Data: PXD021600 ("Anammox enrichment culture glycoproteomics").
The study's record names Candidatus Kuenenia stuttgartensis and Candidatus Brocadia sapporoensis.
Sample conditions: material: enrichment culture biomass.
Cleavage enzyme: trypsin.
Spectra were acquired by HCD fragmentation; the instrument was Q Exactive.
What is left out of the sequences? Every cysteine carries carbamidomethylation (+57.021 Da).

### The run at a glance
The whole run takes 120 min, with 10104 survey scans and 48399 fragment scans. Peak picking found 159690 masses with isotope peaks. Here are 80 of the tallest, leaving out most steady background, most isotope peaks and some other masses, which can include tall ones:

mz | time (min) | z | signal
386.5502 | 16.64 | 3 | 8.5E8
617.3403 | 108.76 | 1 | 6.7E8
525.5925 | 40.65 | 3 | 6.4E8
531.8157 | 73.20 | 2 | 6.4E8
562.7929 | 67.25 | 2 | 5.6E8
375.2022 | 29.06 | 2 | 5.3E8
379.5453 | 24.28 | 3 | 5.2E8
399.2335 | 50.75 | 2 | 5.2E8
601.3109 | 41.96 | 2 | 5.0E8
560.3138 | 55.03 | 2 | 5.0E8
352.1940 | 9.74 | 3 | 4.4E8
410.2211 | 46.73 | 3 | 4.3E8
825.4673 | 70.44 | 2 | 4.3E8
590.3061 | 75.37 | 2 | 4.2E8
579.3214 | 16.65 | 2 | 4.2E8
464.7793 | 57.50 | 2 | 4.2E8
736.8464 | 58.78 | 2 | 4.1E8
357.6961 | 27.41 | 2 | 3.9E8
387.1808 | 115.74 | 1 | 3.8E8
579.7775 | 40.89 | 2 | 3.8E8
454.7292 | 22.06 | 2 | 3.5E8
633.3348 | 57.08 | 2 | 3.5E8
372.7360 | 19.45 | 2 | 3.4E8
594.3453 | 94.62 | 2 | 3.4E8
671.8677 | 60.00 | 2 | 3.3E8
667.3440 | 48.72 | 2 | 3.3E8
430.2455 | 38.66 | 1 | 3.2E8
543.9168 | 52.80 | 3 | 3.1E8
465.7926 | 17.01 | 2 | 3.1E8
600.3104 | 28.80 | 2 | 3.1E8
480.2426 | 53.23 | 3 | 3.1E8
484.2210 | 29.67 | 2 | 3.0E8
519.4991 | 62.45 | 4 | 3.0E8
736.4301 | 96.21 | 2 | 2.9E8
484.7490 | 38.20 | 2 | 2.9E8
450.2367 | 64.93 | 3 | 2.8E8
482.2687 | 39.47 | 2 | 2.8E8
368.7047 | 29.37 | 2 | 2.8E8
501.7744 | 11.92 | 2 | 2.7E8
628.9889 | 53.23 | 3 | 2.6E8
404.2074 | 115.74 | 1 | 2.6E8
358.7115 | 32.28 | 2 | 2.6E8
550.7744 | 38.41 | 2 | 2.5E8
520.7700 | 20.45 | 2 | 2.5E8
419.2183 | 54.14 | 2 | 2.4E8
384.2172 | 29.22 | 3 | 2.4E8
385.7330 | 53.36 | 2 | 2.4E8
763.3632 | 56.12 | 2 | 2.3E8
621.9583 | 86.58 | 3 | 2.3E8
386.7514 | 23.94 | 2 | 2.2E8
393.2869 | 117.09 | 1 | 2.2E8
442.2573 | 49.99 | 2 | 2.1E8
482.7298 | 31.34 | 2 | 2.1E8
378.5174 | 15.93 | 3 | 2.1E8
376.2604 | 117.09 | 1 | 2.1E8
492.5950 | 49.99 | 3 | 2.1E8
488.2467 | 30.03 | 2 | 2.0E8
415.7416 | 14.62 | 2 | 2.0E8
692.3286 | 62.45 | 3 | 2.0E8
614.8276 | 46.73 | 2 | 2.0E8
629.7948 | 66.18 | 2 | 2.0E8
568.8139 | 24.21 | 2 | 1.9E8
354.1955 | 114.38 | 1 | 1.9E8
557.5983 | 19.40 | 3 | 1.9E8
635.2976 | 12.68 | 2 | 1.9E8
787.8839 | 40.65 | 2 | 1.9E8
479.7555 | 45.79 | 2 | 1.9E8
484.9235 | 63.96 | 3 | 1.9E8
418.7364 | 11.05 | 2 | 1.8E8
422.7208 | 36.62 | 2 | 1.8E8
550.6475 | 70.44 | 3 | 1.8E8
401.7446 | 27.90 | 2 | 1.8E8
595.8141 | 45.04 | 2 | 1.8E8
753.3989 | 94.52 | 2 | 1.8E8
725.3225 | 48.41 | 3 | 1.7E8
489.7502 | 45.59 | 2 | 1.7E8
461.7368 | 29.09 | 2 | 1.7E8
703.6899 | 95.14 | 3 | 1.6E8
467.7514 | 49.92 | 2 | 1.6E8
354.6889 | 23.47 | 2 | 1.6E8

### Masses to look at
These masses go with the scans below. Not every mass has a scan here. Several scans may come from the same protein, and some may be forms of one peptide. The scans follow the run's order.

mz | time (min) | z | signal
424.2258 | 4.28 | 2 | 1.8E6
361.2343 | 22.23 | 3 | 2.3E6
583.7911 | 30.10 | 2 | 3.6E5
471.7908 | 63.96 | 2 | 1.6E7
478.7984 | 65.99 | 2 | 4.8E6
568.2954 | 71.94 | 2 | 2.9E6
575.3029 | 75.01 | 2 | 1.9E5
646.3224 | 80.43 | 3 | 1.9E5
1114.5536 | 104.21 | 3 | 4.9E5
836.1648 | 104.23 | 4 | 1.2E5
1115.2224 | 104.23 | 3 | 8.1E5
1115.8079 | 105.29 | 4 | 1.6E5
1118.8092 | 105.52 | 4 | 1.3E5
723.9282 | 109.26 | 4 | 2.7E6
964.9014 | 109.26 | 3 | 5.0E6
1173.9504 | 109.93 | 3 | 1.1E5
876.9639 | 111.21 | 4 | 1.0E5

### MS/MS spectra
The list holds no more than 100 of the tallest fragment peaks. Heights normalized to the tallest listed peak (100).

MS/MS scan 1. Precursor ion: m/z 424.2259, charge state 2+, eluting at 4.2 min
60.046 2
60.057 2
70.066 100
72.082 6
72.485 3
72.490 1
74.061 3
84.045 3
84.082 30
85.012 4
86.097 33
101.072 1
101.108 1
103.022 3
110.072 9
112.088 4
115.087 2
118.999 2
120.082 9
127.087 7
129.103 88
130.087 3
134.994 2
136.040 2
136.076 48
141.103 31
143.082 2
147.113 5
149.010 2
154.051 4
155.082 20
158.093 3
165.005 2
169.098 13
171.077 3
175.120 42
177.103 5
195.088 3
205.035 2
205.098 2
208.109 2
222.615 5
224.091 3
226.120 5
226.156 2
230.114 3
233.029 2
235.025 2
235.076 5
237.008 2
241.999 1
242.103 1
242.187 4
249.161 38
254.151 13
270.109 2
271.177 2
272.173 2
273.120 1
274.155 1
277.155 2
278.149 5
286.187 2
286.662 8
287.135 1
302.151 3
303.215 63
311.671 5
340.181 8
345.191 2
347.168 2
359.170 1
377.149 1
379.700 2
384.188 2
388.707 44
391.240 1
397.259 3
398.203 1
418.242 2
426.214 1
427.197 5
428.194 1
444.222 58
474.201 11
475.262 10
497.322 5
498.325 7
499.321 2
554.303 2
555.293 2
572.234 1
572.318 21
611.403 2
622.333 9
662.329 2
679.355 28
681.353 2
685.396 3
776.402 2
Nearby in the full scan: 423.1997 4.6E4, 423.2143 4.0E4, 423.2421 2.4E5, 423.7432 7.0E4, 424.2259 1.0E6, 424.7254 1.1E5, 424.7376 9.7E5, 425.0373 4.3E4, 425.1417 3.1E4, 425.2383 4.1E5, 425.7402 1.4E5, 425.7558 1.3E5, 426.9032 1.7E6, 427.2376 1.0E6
Top candidate: APGFGDKR, near certain
Peak identities: 70.066 (imm P); 84.082 (imm K-NH3); 101.108 (imm K); 112.088 (imm R-NH3); 120.082 (imm F); 127.087 (internal PG-CO); 141.103 (a2); 155.082 (internal PG); 158.093 (y1-NH3); 169.098 (b2); 175.120 (y1); 177.103 (internal GF-CO); 205.098 (internal GF); 208.109 (b3-H2O); 226.120 (b3); 286.187 (y2-NH3); 302.151 (internal PGF); 303.215 (y2); 311.671 (y5++); 340.181 (y6++); 359.170 (internal PGFG); 377.149 (internal GFGD); 379.700 (y7-H2O++); 388.707 (y7++); 418.242 (y3); 474.201 (internal PGFGD); 475.262 (y4); 622.333 (y5); 662.329 (y6-NH3); 679.355 (y6); 776.402 (y7)

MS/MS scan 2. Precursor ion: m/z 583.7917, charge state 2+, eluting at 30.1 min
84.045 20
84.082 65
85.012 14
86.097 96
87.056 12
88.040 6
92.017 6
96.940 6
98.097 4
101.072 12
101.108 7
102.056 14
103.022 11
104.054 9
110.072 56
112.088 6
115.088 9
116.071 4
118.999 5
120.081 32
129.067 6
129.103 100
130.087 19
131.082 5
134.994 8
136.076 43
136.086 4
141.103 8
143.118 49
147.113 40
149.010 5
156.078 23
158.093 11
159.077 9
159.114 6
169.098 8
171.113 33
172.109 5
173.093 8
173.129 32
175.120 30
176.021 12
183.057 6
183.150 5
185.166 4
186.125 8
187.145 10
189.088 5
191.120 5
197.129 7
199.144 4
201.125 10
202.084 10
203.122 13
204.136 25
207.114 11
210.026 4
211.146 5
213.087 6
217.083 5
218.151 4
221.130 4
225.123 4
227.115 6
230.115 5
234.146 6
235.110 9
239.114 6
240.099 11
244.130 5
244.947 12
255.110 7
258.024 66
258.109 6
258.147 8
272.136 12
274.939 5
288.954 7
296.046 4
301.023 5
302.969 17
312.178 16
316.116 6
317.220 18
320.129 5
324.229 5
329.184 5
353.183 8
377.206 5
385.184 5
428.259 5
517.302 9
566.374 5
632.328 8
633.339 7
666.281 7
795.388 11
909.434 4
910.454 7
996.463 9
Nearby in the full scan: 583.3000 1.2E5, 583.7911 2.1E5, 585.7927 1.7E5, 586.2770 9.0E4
Top candidate: VASNYDAEIGK, near certain
Peak identities: 84.045 (imm E-H2O); 84.082 (imm K-NH3); 86.097 (imm L/I); 87.056 (imm N); 88.040 (imm D); 101.108 (imm K); 102.056 (imm E); 129.103 (y1-H2O); 130.087 (y1-NH3); 136.076 (imm Y); 143.118 (a2); 147.113 (y1); 171.113 (b2); 186.125 (y2-H2O); 204.136 (y2); 258.147 (b3); 316.116 (internal DAE); 317.220 (y3); 517.302 (y5); 632.328 (y6); 795.388 (y7); 909.434 (y8); 996.463 (y9)

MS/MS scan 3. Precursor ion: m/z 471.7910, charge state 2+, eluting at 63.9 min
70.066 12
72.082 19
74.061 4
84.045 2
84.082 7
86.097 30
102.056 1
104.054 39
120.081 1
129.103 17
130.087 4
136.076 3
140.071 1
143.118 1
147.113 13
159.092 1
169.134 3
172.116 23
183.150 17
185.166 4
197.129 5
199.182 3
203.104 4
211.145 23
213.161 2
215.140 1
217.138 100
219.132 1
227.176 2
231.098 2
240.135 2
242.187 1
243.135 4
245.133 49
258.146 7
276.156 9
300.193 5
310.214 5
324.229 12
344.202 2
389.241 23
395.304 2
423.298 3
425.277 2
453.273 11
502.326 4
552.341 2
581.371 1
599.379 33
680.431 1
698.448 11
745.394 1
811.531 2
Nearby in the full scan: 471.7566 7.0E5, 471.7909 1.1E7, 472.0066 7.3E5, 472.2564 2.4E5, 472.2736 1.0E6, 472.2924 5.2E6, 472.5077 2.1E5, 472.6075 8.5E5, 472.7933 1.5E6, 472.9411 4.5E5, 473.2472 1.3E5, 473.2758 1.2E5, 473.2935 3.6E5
Top candidate: MLVPILEK, near certain
Peak identities: 70.066 (imm P); 72.082 (imm V); 84.045 (imm E-H2O); 84.082 (imm K-NH3); 86.097 (imm L/I); 102.056 (imm E); 104.054 (imm M); 129.103 (y1-H2O); 130.087 (y1-NH3); 147.113 (y1); 169.134 (internal VP-CO); 183.150 (internal PI-CO); 185.166 (internal LV-CO); 197.129 (internal VP); 199.182 (internal IL-CO); 211.145 (internal PI); 213.161 (internal LV); 215.140 (internal LE-CO); 217.138 (a2); 227.176 (internal IL); 243.135 (internal LE); 245.133 (b2); 258.146 (y2-H2O); 276.156 (y2); 300.193 (y5++); 310.214 (internal LVP); 324.229 (internal PIL); 344.202 (b3); 389.241 (y3); 423.298 (internal LVPI); 453.273 (internal PILE); 502.326 (y4); 581.371 (y5-H2O); 599.379 (y5); 680.431 (y6-H2O); 698.448 (y6); 811.531 (y7)

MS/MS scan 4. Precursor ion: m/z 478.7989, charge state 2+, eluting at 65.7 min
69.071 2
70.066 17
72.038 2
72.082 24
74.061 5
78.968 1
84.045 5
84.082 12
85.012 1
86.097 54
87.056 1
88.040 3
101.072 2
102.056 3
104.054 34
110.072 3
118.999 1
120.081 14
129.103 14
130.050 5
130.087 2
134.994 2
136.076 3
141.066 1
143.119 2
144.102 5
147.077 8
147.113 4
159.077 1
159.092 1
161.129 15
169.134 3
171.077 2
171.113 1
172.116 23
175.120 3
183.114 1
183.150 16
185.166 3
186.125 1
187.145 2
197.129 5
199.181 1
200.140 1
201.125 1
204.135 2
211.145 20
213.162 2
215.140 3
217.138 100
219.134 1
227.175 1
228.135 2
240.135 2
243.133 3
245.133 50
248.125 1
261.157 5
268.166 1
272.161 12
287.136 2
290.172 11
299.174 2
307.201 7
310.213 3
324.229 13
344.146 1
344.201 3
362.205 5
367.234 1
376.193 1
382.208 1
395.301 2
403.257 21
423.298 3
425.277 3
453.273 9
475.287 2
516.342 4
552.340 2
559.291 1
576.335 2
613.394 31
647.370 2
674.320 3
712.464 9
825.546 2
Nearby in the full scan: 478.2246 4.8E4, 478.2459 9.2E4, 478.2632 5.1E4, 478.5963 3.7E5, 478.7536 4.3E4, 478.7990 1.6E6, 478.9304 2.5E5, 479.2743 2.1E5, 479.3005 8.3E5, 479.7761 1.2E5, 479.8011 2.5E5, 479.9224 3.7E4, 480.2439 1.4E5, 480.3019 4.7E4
Relative to scan 3, the neutral mass is about 14.02 Da heavier. Shared peaks include that scan's b2, b3 and y1. Shifted by that mass, divided by the ion's charge: that scan's y2 to 290.172, y3 to 403.257, y4 to 516.342, y5 to 613.394, y5++ to 307.201.
Top candidate: MLVPILE(me)K, very likely
Peak identities: 70.066 (imm P); 72.082 (imm V); 84.082 (imm K-NH3); 86.097 (imm L/I); 104.054 (imm M); 129.103 (y1-H2O); 130.087 (y1-NH3); 147.113 (y1); 169.134 (internal VP-CO); 183.150 (internal PI-CO); 185.166 (internal LV-CO); 197.129 (internal VP); 199.181 (internal IL-CO); 211.145 (internal PI); 213.162 (internal LV); 217.138 (a2); 227.175 (internal IL); 245.133 (b2); 272.161 (y2-H2O); 290.172 (y2); 307.201 (y5++); 310.213 (internal LVP); 324.229 (internal PIL); 344.201 (b3); 403.257 (y3); 423.298 (internal LVPI); 516.342 (y4); 613.394 (y5); 712.464 (y6); 825.546 (y7)

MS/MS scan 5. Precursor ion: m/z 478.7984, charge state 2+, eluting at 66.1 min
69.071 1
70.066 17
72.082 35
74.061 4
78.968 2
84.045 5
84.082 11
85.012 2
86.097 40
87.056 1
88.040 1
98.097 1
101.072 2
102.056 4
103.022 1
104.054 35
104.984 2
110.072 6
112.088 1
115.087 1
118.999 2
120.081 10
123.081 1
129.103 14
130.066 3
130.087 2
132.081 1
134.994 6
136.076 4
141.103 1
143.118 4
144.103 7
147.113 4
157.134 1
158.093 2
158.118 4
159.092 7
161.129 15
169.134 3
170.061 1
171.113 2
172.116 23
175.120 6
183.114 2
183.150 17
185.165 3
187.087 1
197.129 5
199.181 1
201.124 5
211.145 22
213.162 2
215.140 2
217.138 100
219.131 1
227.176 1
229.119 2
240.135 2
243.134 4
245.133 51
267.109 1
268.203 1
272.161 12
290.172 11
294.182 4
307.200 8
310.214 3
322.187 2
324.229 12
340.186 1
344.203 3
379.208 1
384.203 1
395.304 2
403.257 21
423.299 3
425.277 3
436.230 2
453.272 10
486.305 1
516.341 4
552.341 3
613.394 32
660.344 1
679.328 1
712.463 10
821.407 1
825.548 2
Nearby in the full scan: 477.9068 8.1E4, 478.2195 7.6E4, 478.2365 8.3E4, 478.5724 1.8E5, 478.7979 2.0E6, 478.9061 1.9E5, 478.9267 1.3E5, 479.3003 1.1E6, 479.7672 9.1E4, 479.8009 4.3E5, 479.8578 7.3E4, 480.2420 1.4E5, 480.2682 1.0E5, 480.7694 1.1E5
The same precursor as scan 4 and at about the same time. Recurring here: that scan's y1, y2, y3, y4, y5, y5++, y6 and y7.
Top candidate: MLVPILE(me)K, likely or MLVPILEK(me), long shot
The doubt is over which residue is modified.
Peak identities (top candidate): 70.066 (imm P); 72.082 (imm V); 84.082 (imm K-NH3); 86.097 (imm L/I); 104.054 (imm M); 129.103 (y1-H2O); 130.087 (y1-NH3); 147.113 (y1); 169.134 (internal VP-CO); 183.150 (internal PI-CO); 185.165 (internal LV-CO); 197.129 (internal VP); 199.181 (internal IL-CO); 211.145 (internal PI); 213.162 (internal LV); 217.138 (a2); 227.176 (internal IL); 245.133 (b2); 272.161 (y2-H2O); 290.172 (y2); 307.200 (y5++); 310.214 (internal LVP); 324.229 (internal PIL); 344.203 (b3); 403.257 (y3); 423.299 (internal LVPI); 516.341 (y4); 613.394 (y5); 712.463 (y6); 825.548 (y7)

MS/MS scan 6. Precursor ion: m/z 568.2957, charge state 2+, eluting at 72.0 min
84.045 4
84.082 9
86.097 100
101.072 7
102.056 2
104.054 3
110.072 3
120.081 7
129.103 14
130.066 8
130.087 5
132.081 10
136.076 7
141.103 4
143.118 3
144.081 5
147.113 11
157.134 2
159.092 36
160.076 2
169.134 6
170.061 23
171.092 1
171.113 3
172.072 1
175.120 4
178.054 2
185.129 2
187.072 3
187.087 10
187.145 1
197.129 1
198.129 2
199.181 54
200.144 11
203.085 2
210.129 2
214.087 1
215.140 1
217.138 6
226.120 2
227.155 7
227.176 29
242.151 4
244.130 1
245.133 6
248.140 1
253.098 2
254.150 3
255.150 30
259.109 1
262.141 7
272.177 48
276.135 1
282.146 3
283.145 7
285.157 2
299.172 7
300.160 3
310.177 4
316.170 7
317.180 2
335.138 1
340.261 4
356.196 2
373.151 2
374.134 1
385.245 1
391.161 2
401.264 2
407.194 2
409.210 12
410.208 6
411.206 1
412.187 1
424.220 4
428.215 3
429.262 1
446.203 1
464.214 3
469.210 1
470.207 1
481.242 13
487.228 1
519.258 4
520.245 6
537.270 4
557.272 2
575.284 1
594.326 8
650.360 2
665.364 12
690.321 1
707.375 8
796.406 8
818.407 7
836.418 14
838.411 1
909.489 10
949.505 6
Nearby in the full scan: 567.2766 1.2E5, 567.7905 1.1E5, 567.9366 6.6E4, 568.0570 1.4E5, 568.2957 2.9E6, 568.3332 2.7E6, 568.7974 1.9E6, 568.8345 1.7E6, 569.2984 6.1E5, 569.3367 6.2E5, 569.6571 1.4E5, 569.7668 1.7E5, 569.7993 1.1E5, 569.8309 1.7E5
Top candidate: WIEGLQFDK, near certain
Peak identities: 84.045 (imm E-H2O); 84.082 (imm K-NH3); 86.097 (imm L/I); 101.072 (imm Q); 102.056 (imm E); 120.081 (imm F); 129.103 (y1-H2O); 130.087 (y1-NH3); 147.113 (y1); 159.092 (imm W); 244.130 (y2-H2O); 262.141 (y2); 272.177 (a2); 299.172 (internal GLQ); 391.161 (internal QFD); 409.210 (y3); 411.206 (b3-H2O); 428.215 (internal EGLQ); 519.258 (y4-H2O); 520.245 (y4-NH3); 537.270 (y4); 650.360 (y5); 707.375 (y6); 818.407 (y7-H2O); 836.418 (y7); 949.505 (y8)
Probable co-eluting peptide: IILMAIGNYK (2+), giving 227.176 (b2); 310.177 (y2); 340.261 (b3); 424.220 (y3); 481.242 (y4); 594.326 (y5); 665.364 (y6); 796.406 (y7); 909.489 (y8)

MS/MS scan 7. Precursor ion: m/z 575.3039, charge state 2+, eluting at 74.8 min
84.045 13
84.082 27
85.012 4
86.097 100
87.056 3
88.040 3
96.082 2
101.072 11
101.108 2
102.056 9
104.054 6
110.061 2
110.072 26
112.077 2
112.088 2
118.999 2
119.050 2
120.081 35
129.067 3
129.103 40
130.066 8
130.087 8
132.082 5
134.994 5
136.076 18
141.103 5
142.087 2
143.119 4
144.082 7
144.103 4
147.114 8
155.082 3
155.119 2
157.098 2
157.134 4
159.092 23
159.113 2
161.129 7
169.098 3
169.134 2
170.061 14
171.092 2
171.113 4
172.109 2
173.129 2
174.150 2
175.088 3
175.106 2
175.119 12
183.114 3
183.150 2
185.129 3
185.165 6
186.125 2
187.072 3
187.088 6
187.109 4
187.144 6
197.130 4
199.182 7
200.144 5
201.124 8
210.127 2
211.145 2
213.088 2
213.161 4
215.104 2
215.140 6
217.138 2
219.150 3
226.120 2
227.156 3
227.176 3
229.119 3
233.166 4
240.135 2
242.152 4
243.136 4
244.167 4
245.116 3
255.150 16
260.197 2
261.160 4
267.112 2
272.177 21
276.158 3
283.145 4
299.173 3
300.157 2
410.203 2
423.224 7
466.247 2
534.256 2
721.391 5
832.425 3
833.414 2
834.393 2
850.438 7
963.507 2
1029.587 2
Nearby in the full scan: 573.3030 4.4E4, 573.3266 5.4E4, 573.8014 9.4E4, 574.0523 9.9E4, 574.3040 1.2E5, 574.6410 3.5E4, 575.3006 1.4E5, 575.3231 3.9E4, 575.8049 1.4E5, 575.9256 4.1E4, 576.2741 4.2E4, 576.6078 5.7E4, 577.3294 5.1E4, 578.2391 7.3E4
Top candidate: none found

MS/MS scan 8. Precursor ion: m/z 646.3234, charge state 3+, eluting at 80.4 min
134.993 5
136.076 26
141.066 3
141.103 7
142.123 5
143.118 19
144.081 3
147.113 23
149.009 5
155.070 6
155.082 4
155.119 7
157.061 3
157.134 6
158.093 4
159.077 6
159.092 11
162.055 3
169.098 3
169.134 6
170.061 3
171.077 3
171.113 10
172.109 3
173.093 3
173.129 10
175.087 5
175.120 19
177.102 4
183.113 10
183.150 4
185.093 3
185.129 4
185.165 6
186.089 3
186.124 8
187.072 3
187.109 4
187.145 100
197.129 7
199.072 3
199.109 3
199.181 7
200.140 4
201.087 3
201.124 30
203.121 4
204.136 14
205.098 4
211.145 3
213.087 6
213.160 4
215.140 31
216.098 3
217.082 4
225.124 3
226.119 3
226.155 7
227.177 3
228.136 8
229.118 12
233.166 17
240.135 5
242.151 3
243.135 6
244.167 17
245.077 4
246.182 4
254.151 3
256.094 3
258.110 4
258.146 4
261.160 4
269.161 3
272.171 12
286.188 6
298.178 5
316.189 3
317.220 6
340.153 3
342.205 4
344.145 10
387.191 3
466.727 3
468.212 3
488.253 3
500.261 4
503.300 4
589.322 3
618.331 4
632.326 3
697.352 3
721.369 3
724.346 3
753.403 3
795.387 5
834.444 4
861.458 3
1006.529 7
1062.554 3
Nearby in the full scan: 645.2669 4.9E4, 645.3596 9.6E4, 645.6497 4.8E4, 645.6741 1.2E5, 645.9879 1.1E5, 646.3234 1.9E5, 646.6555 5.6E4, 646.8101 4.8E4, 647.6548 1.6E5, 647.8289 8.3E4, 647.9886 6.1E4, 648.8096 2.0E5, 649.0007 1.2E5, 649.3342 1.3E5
Relative to scan 2, this peptide measures about 770.38 Da heavier. Shared peaks include that scan's y1, y2, y3, y6 and y7.
Top candidate: EVEQIATVASNYDAEIGK, very likely
Peak identities: 136.076 (imm Y); 147.113 (y1); 186.124 (y2-H2O); 187.109 (y2-NH3); 201.124 (a2); 204.136 (y2); 229.118 (b2); 317.220 (y3); 340.153 (b3-H2O); 468.212 (b4-H2O); 632.326 (y6); 795.387 (y7)

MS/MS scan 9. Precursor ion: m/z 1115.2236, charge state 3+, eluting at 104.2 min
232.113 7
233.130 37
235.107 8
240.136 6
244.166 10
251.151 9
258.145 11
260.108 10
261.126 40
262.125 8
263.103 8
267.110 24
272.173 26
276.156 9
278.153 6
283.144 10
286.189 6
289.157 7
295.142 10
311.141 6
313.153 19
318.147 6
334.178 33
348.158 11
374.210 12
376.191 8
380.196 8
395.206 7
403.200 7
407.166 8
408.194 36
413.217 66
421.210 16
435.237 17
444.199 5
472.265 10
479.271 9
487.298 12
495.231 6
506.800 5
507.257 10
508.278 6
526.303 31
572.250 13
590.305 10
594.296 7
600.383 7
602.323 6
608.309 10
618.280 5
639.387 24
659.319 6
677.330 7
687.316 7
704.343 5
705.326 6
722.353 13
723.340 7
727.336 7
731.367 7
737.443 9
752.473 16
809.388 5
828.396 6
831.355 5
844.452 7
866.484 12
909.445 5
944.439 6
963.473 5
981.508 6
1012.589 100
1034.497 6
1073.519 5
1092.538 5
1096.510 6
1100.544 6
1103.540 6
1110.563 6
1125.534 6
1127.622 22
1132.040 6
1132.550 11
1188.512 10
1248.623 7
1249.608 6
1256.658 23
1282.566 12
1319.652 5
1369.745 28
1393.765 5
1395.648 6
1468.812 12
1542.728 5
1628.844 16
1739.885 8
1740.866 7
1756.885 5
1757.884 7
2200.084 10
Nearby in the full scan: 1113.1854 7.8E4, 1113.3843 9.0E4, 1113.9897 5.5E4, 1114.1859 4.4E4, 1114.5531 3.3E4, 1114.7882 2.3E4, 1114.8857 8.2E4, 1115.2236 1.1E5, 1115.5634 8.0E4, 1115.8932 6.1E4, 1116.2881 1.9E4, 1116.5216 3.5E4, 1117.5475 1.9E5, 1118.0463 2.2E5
Top candidate: GYLSPYFVTNPNTMQCVLEDPYLLIHEK at M+2, near certain
Peak identities: 232.113 (internal MQ-CO); 233.130 (internal PY-CO); 251.151 (internal IH); 258.145 (y2-H2O); 260.108 (internal MQ); 261.126 (internal PY); 267.110 (internal HE); 276.156 (y2); 283.144 (internal YF-CO); 295.142 (internal TNP-H2O); 311.141 (internal YF); 313.153 (internal TNP); 334.178 (b3); 348.158 (internal SPY); 374.210 (internal PYL); 380.196 (internal IHE); 395.206 (y3-H2O); 403.200 (b4-H2O); 408.194 (internal PYF); 413.217 (y3); 421.210 (b4); 487.298 (internal PYLL); 506.800 (y8++); 526.303 (y4); 572.250 (internal PNTMQ); 600.383 (internal PYLLI); 608.309 (internal PYFVT); 639.387 (y5); 722.353 (internal PYFVTN); 737.443 (internal PYLLIH); 752.473 (y6); 828.396 (b7); 1012.589 (y8); 1100.544 (y18++); 1125.534 (b10-NH3); 1127.622 (y9); 1248.623 (y21-H2O++); 1256.658 (y10); 1369.745 (y11); 1468.812 (y12); 1628.844 (y13); 1739.885 (y14-NH3); 2200.084 (y18)

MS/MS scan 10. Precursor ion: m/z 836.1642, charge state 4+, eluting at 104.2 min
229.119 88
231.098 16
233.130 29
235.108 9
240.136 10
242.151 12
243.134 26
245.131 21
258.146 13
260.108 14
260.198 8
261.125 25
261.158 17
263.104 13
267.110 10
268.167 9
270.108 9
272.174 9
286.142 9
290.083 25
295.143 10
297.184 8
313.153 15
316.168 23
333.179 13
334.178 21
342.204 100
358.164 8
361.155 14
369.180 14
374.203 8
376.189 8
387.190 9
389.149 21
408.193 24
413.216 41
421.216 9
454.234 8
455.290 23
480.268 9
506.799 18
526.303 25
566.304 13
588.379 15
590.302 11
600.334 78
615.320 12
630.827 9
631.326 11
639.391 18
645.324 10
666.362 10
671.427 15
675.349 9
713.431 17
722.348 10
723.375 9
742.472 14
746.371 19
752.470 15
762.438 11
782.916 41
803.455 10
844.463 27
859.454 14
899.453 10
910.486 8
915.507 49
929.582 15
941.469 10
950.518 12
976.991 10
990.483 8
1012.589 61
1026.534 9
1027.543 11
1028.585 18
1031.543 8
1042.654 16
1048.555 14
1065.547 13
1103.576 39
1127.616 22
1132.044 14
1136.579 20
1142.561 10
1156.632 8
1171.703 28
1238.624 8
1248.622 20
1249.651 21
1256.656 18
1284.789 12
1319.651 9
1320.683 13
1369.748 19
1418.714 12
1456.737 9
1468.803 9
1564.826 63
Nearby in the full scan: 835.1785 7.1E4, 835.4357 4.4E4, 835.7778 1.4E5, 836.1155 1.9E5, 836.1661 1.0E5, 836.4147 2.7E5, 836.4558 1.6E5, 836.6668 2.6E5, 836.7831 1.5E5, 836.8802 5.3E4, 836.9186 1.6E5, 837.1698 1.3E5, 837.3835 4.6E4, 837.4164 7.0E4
Top candidate: GYLSPYFVTNPNTMQCVLEDPYLLIHEK, very likely
Peak identities: 258.146 (y2-H2O); 316.168 (b3-H2O); 334.178 (b3); 413.216 (y3); 421.216 (b4); 506.799 (y8++); 526.303 (y4); 639.391 (y5); 752.470 (y6); 1012.589 (y8); 1127.616 (y9); 1142.561 (b10); 1248.622 (y21-H2O++); 1256.656 (y10); 1369.748 (y11); 1468.803 (y12)
Probable co-eluting peptide: LQGHVNINTATEAQLAMLPGIGEK (3+), giving 242.151 (b2); 333.179 (y3); 844.463 (y8); 915.507 (y9); 1028.585 (y10); 1048.555 (b10)

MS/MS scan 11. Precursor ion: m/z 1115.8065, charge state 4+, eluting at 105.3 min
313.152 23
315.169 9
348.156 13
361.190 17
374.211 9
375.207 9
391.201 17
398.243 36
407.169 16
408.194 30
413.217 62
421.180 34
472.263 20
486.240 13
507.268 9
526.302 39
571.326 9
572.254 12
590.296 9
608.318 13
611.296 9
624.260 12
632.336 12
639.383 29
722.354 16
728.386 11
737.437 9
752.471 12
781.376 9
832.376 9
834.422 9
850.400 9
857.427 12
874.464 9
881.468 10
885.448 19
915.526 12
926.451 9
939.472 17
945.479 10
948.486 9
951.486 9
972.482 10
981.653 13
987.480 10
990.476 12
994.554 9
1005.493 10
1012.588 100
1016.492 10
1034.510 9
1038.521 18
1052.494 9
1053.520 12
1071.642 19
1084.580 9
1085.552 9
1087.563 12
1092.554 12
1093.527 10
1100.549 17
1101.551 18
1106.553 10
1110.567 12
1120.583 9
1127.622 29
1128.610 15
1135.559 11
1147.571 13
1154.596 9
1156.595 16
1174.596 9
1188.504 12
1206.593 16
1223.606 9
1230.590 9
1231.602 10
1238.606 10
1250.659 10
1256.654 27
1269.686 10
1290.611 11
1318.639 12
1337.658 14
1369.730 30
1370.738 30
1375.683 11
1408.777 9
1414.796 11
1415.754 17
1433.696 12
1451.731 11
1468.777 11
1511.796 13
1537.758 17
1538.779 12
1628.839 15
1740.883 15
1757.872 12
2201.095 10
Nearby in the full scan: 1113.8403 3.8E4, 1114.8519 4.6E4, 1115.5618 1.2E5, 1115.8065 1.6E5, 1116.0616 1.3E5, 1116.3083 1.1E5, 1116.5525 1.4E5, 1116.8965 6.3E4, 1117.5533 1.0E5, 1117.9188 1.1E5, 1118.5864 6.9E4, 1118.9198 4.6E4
Top candidate: WIEGLQFDKGYLSPYFVTNPNTMQCVLEDPYLLIHEK at M+2, likely or WIEGLQFDKGYLSPYFVTN(deam)PNTMQCVLEDPYLLIHEK at M+1, long shot
Deamidation and a 13C precursor both add about 1 Da.
Peak identities (top candidate): 313.152 (internal TNP); 315.169 (internal VTN); 348.156 (internal SPY); 374.211 (internal PYL); 391.201 (internal FDK); 408.194 (internal PYF); 413.217 (y3); 486.240 (b4); 526.302 (y4); 572.254 (internal PNTMQ); 639.383 (y5); 722.354 (internal PYFVTN); 737.437 (internal PYLLIH); 752.471 (y6); 857.427 (b7-NH3); 915.526 (y7); 1012.588 (y8); 1100.549 (y18++); 1127.622 (y9); 1156.595 (b10-H2O); 1174.596 (b10); 1256.654 (y10); 1337.658 (b11); 1369.730 (y11); 1370.738 (y11 13C); 1433.696 (b12-NH3); 1537.758 (b13); 1628.839 (y13)

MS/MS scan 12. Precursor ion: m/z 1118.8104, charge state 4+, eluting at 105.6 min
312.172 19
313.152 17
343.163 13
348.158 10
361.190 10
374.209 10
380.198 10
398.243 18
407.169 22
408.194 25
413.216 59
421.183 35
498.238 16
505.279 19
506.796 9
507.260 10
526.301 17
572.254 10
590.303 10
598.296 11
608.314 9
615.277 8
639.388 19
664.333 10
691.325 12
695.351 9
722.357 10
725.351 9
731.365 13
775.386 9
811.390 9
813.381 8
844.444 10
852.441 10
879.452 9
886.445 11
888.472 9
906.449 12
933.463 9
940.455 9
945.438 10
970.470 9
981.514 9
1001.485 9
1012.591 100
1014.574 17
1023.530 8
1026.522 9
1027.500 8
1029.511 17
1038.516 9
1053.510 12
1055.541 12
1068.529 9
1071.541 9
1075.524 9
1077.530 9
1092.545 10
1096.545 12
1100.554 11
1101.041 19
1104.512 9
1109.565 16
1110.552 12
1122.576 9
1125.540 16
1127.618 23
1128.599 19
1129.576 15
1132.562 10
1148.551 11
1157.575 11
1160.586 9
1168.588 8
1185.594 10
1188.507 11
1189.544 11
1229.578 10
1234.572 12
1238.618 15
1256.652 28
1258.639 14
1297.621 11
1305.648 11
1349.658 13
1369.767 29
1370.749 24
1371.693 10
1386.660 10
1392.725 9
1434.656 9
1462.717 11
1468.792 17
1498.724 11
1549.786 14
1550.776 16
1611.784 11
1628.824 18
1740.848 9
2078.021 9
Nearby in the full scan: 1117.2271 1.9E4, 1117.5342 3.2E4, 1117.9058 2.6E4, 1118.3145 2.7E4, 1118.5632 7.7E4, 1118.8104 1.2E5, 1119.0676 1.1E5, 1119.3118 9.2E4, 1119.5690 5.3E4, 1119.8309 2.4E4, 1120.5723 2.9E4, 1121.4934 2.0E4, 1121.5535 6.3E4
Top candidate: WIE(me)GLQFDKGYLSPYFVTNPNTMQCVLEDPYLLIHEK, long shot or WIEGLQFD(me)KGYLSPYFVTNPNTMQCVLEDPYLLIHEK, long shot
The doubt is over which residue is modified.
Peak identities (top candidate): 313.152 (internal TNP); 348.158 (internal SPY); 374.209 (internal PYL); 408.194 (internal PYF); 413.216 (y3); 506.796 (y8++); 507.260 (internal PYFV); 526.301 (y4); 572.254 (internal PNTMQ); 608.314 (internal PYFVT); 639.388 (y5); 722.357 (internal PYFVTN); 888.472 (b7); 906.449 (b15++); 1012.591 (y8); 1029.511 (b17++); 1071.541 (b18-NH3++); 1100.554 (y18++); 1127.618 (y9); 1148.551 (y19-H2O++); 1157.575 (y19++); 1185.594 (b20++); 1238.618 (y10-H2O); 1256.652 (y10); 1349.658 (b23-H2O++); 1468.792 (y12); 1611.784 (y13-NH3); 1628.824 (y13); 2078.021 (y35-H2O++)

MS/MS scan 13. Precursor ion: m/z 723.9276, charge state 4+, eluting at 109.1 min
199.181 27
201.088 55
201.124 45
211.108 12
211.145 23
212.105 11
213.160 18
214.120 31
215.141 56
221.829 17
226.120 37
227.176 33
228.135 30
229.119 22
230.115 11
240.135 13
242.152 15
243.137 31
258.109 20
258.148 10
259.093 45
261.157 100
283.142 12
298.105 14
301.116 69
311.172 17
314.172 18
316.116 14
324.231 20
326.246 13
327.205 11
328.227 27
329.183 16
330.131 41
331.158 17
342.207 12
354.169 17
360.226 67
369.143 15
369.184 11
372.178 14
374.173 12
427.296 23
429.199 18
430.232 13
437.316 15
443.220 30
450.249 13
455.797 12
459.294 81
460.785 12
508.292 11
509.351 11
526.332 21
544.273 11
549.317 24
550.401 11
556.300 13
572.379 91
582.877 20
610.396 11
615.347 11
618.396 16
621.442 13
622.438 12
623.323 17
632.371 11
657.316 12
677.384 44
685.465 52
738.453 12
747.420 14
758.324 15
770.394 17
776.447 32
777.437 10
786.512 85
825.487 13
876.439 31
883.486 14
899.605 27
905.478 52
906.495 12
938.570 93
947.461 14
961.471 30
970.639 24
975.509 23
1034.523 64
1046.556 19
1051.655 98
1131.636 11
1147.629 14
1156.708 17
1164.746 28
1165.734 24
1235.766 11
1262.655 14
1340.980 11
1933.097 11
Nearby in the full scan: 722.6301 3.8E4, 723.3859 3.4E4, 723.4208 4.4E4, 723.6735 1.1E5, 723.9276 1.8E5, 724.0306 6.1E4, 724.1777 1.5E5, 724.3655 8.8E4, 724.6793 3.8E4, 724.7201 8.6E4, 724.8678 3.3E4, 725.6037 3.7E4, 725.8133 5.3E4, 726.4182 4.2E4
Top candidate: ISQTGKPLLIIAEEIEGEALTLLVVNK at M+1, near certain
Peak identities: 201.124 (b2); 258.109 (internal GEA); 261.157 (y2); 298.105 (internal EGE-H2O); 311.172 (b3-H2O); 314.172 (internal IAE); 316.116 (internal EGE); 324.231 (internal PLL); 326.246 (internal LLV); 328.227 (internal LTL); 329.183 (b3); 330.131 (internal AEE); 354.169 (internal EEI-H2O); 360.226 (y3); 372.178 (internal EEI); 427.296 (internal TLLV); 429.199 (internal EIEG); 430.232 (b4); 437.316 (internal PLLI); 459.294 (y4); 460.785 (b9-H2O++); 526.332 (b10++); 550.401 (internal PLLII); 572.379 (y5); 582.877 (b11++); 615.347 (b6); 618.396 (b12++); 685.465 (y6); 786.512 (y7); 825.487 (b8); 899.605 (y8); 938.570 (b9); 970.639 (y9); 1051.655 (b10); 1156.708 (y11); 1164.746 (b11); 1235.766 (b12)

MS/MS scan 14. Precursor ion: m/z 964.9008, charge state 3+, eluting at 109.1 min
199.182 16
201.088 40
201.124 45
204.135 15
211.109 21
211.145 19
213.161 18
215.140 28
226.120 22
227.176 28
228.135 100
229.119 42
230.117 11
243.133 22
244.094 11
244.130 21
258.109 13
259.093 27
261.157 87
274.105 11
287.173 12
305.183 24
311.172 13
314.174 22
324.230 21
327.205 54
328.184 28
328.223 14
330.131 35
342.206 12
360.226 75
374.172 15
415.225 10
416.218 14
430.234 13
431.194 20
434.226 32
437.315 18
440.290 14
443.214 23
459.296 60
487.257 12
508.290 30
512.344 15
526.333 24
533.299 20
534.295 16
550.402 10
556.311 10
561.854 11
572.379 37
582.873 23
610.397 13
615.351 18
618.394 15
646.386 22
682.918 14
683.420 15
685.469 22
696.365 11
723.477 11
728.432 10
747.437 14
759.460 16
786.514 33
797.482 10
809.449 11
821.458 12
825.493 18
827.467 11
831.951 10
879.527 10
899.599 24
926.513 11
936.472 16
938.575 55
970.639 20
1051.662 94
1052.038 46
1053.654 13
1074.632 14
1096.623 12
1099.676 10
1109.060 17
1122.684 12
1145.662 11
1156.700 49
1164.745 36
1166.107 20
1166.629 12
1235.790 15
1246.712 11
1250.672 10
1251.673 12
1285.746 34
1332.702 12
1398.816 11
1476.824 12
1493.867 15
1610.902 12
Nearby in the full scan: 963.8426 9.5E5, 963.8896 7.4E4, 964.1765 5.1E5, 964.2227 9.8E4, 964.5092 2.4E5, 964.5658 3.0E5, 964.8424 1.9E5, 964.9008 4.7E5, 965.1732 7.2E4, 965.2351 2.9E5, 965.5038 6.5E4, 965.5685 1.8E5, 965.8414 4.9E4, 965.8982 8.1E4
Top candidate: ISQTGKPLLIIAEEIEGEALTLLVVNK at M+1, near certain
Peak identities: 199.182 (internal LL-CO); 201.088 (internal AE); 201.124 (b2); 211.145 (internal PL); 213.161 (internal LV); 215.140 (internal LT); 227.176 (internal LL); 230.117 (internal QT); 244.130 (y2-NH3); 258.109 (internal GEA); 259.093 (internal EE); 261.157 (y2); 287.173 (internal TGK); 311.172 (b3-H2O); 314.174 (internal IAE); 324.230 (internal PLL); 328.223 (internal LTL); 330.131 (internal AEE); 360.226 (y3); 374.172 (internal SQTG); 415.225 (internal EALT); 430.234 (b4); 437.315 (internal PLLI); 443.214 (internal IAEE); 459.296 (y4); 487.257 (b5); 526.333 (b10++); 550.402 (internal PLLII); 572.379 (y5); 582.873 (b11++); 615.351 (b6); 618.394 (b12++); 682.918 (b13++); 683.420 (b13++ 13C); 685.469 (y6); 747.437 (b14++); 786.514 (y7); 825.493 (b8); 899.599 (y8); 938.575 (b9); 970.639 (y9); 1051.662 (b10); 1099.676 (y10); 1156.700 (y11); 1164.745 (b11); 1235.790 (b12); 1285.746 (y12); 1398.816 (y13); 1476.824 (b14-NH3); 1493.867 (b14)

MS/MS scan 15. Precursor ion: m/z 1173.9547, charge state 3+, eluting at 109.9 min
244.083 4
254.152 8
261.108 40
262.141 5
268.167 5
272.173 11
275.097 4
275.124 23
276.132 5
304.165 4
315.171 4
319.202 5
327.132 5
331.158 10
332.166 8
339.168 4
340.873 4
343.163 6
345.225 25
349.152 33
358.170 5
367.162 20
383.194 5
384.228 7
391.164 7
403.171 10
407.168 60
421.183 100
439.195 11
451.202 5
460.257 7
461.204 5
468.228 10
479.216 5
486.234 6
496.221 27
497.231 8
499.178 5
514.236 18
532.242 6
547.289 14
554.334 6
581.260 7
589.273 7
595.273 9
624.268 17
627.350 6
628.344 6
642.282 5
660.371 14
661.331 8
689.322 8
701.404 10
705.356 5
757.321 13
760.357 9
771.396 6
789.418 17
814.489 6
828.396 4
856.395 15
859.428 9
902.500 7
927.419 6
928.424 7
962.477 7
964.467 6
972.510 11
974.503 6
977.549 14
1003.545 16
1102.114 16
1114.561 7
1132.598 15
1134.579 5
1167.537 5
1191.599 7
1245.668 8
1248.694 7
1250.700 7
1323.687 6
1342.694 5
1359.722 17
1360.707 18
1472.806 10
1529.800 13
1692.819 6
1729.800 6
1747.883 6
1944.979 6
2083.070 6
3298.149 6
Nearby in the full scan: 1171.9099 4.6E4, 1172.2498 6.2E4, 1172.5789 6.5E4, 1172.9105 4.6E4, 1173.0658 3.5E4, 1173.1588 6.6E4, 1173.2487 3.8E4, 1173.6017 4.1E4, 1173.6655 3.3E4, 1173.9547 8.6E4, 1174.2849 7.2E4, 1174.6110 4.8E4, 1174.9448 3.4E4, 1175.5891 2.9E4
Top candidate: AM(ox)LEDIAVLTGGQAVFEDLGINLETLELSDLGR at M+1, very likely
Peak identities: 268.167 (b3-CH4SO); 304.165 (a3); 332.166 (b3); 345.225 (y3); 460.257 (y4); 461.204 (b4); 547.289 (y5); 660.371 (y6); 661.331 (a6); 689.322 (b6); 760.357 (b7); 771.396 (y7-H2O); 789.418 (y7); 859.428 (b8); 902.500 (y8); 972.510 (b9); 1003.545 (y9); 1114.561 (y10-H2O); 1132.598 (y10); 1245.668 (y11); 1342.694 (y12-NH3); 1359.722 (y12); 1472.806 (y13); 1529.800 (y14)

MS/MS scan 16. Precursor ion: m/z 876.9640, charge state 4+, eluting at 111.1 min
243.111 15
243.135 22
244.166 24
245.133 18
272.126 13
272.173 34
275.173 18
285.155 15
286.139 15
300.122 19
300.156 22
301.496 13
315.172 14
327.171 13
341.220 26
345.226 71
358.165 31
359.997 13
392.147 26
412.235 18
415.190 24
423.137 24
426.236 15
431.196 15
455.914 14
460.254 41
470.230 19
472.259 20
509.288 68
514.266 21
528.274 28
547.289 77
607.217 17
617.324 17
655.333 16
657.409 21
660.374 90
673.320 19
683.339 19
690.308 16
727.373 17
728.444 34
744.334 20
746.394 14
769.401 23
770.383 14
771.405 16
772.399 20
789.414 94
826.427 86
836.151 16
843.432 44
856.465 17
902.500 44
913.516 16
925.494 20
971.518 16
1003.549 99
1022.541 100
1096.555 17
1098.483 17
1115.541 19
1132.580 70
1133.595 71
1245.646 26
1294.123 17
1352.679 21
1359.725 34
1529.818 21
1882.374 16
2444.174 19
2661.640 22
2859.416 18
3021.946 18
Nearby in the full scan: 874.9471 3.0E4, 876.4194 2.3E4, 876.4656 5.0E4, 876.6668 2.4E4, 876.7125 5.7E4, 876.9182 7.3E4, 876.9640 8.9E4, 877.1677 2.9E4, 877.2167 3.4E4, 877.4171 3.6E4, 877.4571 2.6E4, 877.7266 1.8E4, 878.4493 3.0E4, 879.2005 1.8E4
Top candidate: AMLEDIAVLTGGQAVFEDLGINLETLELSDLGR at M+2, very likely
Peak identities: 243.111 (internal GGQ); 285.155 (internal GIN); 286.139 (internal DLG); 300.156 (internal DIA); 341.220 (internal INL); 345.226 (y3); 358.165 (internal LED); 392.147 (internal FED); 460.254 (y4); 547.289 (y5); 660.374 (y6); 673.320 (b6); 771.405 (y7-H2O); 772.399 (y7-NH3); 789.414 (y7); 843.432 (b8); 902.500 (y8); 1003.549 (y9); 1096.555 (b11-H2O); 1115.541 (y10-NH3); 1132.580 (y10); 1245.646 (y11); 1352.679 (b14-H2O); 1359.725 (y12); 1529.818 (y14)

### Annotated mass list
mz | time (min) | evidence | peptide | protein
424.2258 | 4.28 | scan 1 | APGFGDKR | groEL
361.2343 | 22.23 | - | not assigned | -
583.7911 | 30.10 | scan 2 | VASNYDAEIGK | groEL
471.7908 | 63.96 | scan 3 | MLVPILEK | groEL
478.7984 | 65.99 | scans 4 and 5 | MLVPILE(me)K | groEL
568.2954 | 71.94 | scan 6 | WIEGLQFDK | groEL
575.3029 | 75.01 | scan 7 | not assigned | -
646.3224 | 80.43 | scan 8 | EVEQIATVASNYDAEIGK | groEL
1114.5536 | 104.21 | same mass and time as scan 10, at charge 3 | GYLSPYFVTNPNTMQCVLEDPYLLIHEK | groEL
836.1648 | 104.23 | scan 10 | GYLSPYFVTNPNTMQCVLEDPYLLIHEK | groEL
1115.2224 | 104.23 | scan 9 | GYLSPYFVTNPNTMQCVLEDPYLLIHEK at M+2 | groEL
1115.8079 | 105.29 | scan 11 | WIEGLQFDKGYLSPYFVTNPNTMQCVLEDPYLLIHEK at M+2 (uncertain) | groEL
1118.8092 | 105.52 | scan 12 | WIE(me)GLQFDKGYLSPYFVTNPNTMQCVLEDPYLLIHEK (only a guess) | groEL, if the peptide is right
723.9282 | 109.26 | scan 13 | ISQTGKPLLIIAEEIEGEALTLLVVNK at M+1 | groEL
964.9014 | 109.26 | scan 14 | ISQTGKPLLIIAEEIEGEALTLLVVNK at M+1 | groEL
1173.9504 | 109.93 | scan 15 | AM(ox)LEDIAVLTGGQAVFEDLGINLETLELSDLGR at M+1 | groEL
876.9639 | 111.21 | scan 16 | AMLEDIAVLTGGQAVFEDLGINLETLELSDLGR at M+2 | groEL

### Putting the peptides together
- Scans 1, 2, 3, 4, 5, 6, 8, 9, 10, 11, 13, 14, 15 and 16: 9 peptides of Chaperonin GroEL (groEL, Q1PXW0, Kuenenia stuttgartiensis). These scans cover residues 185-202, 231-267, 274-308, 320-327 and 329-361 of its 587 residues. Scan 12 may belong here too.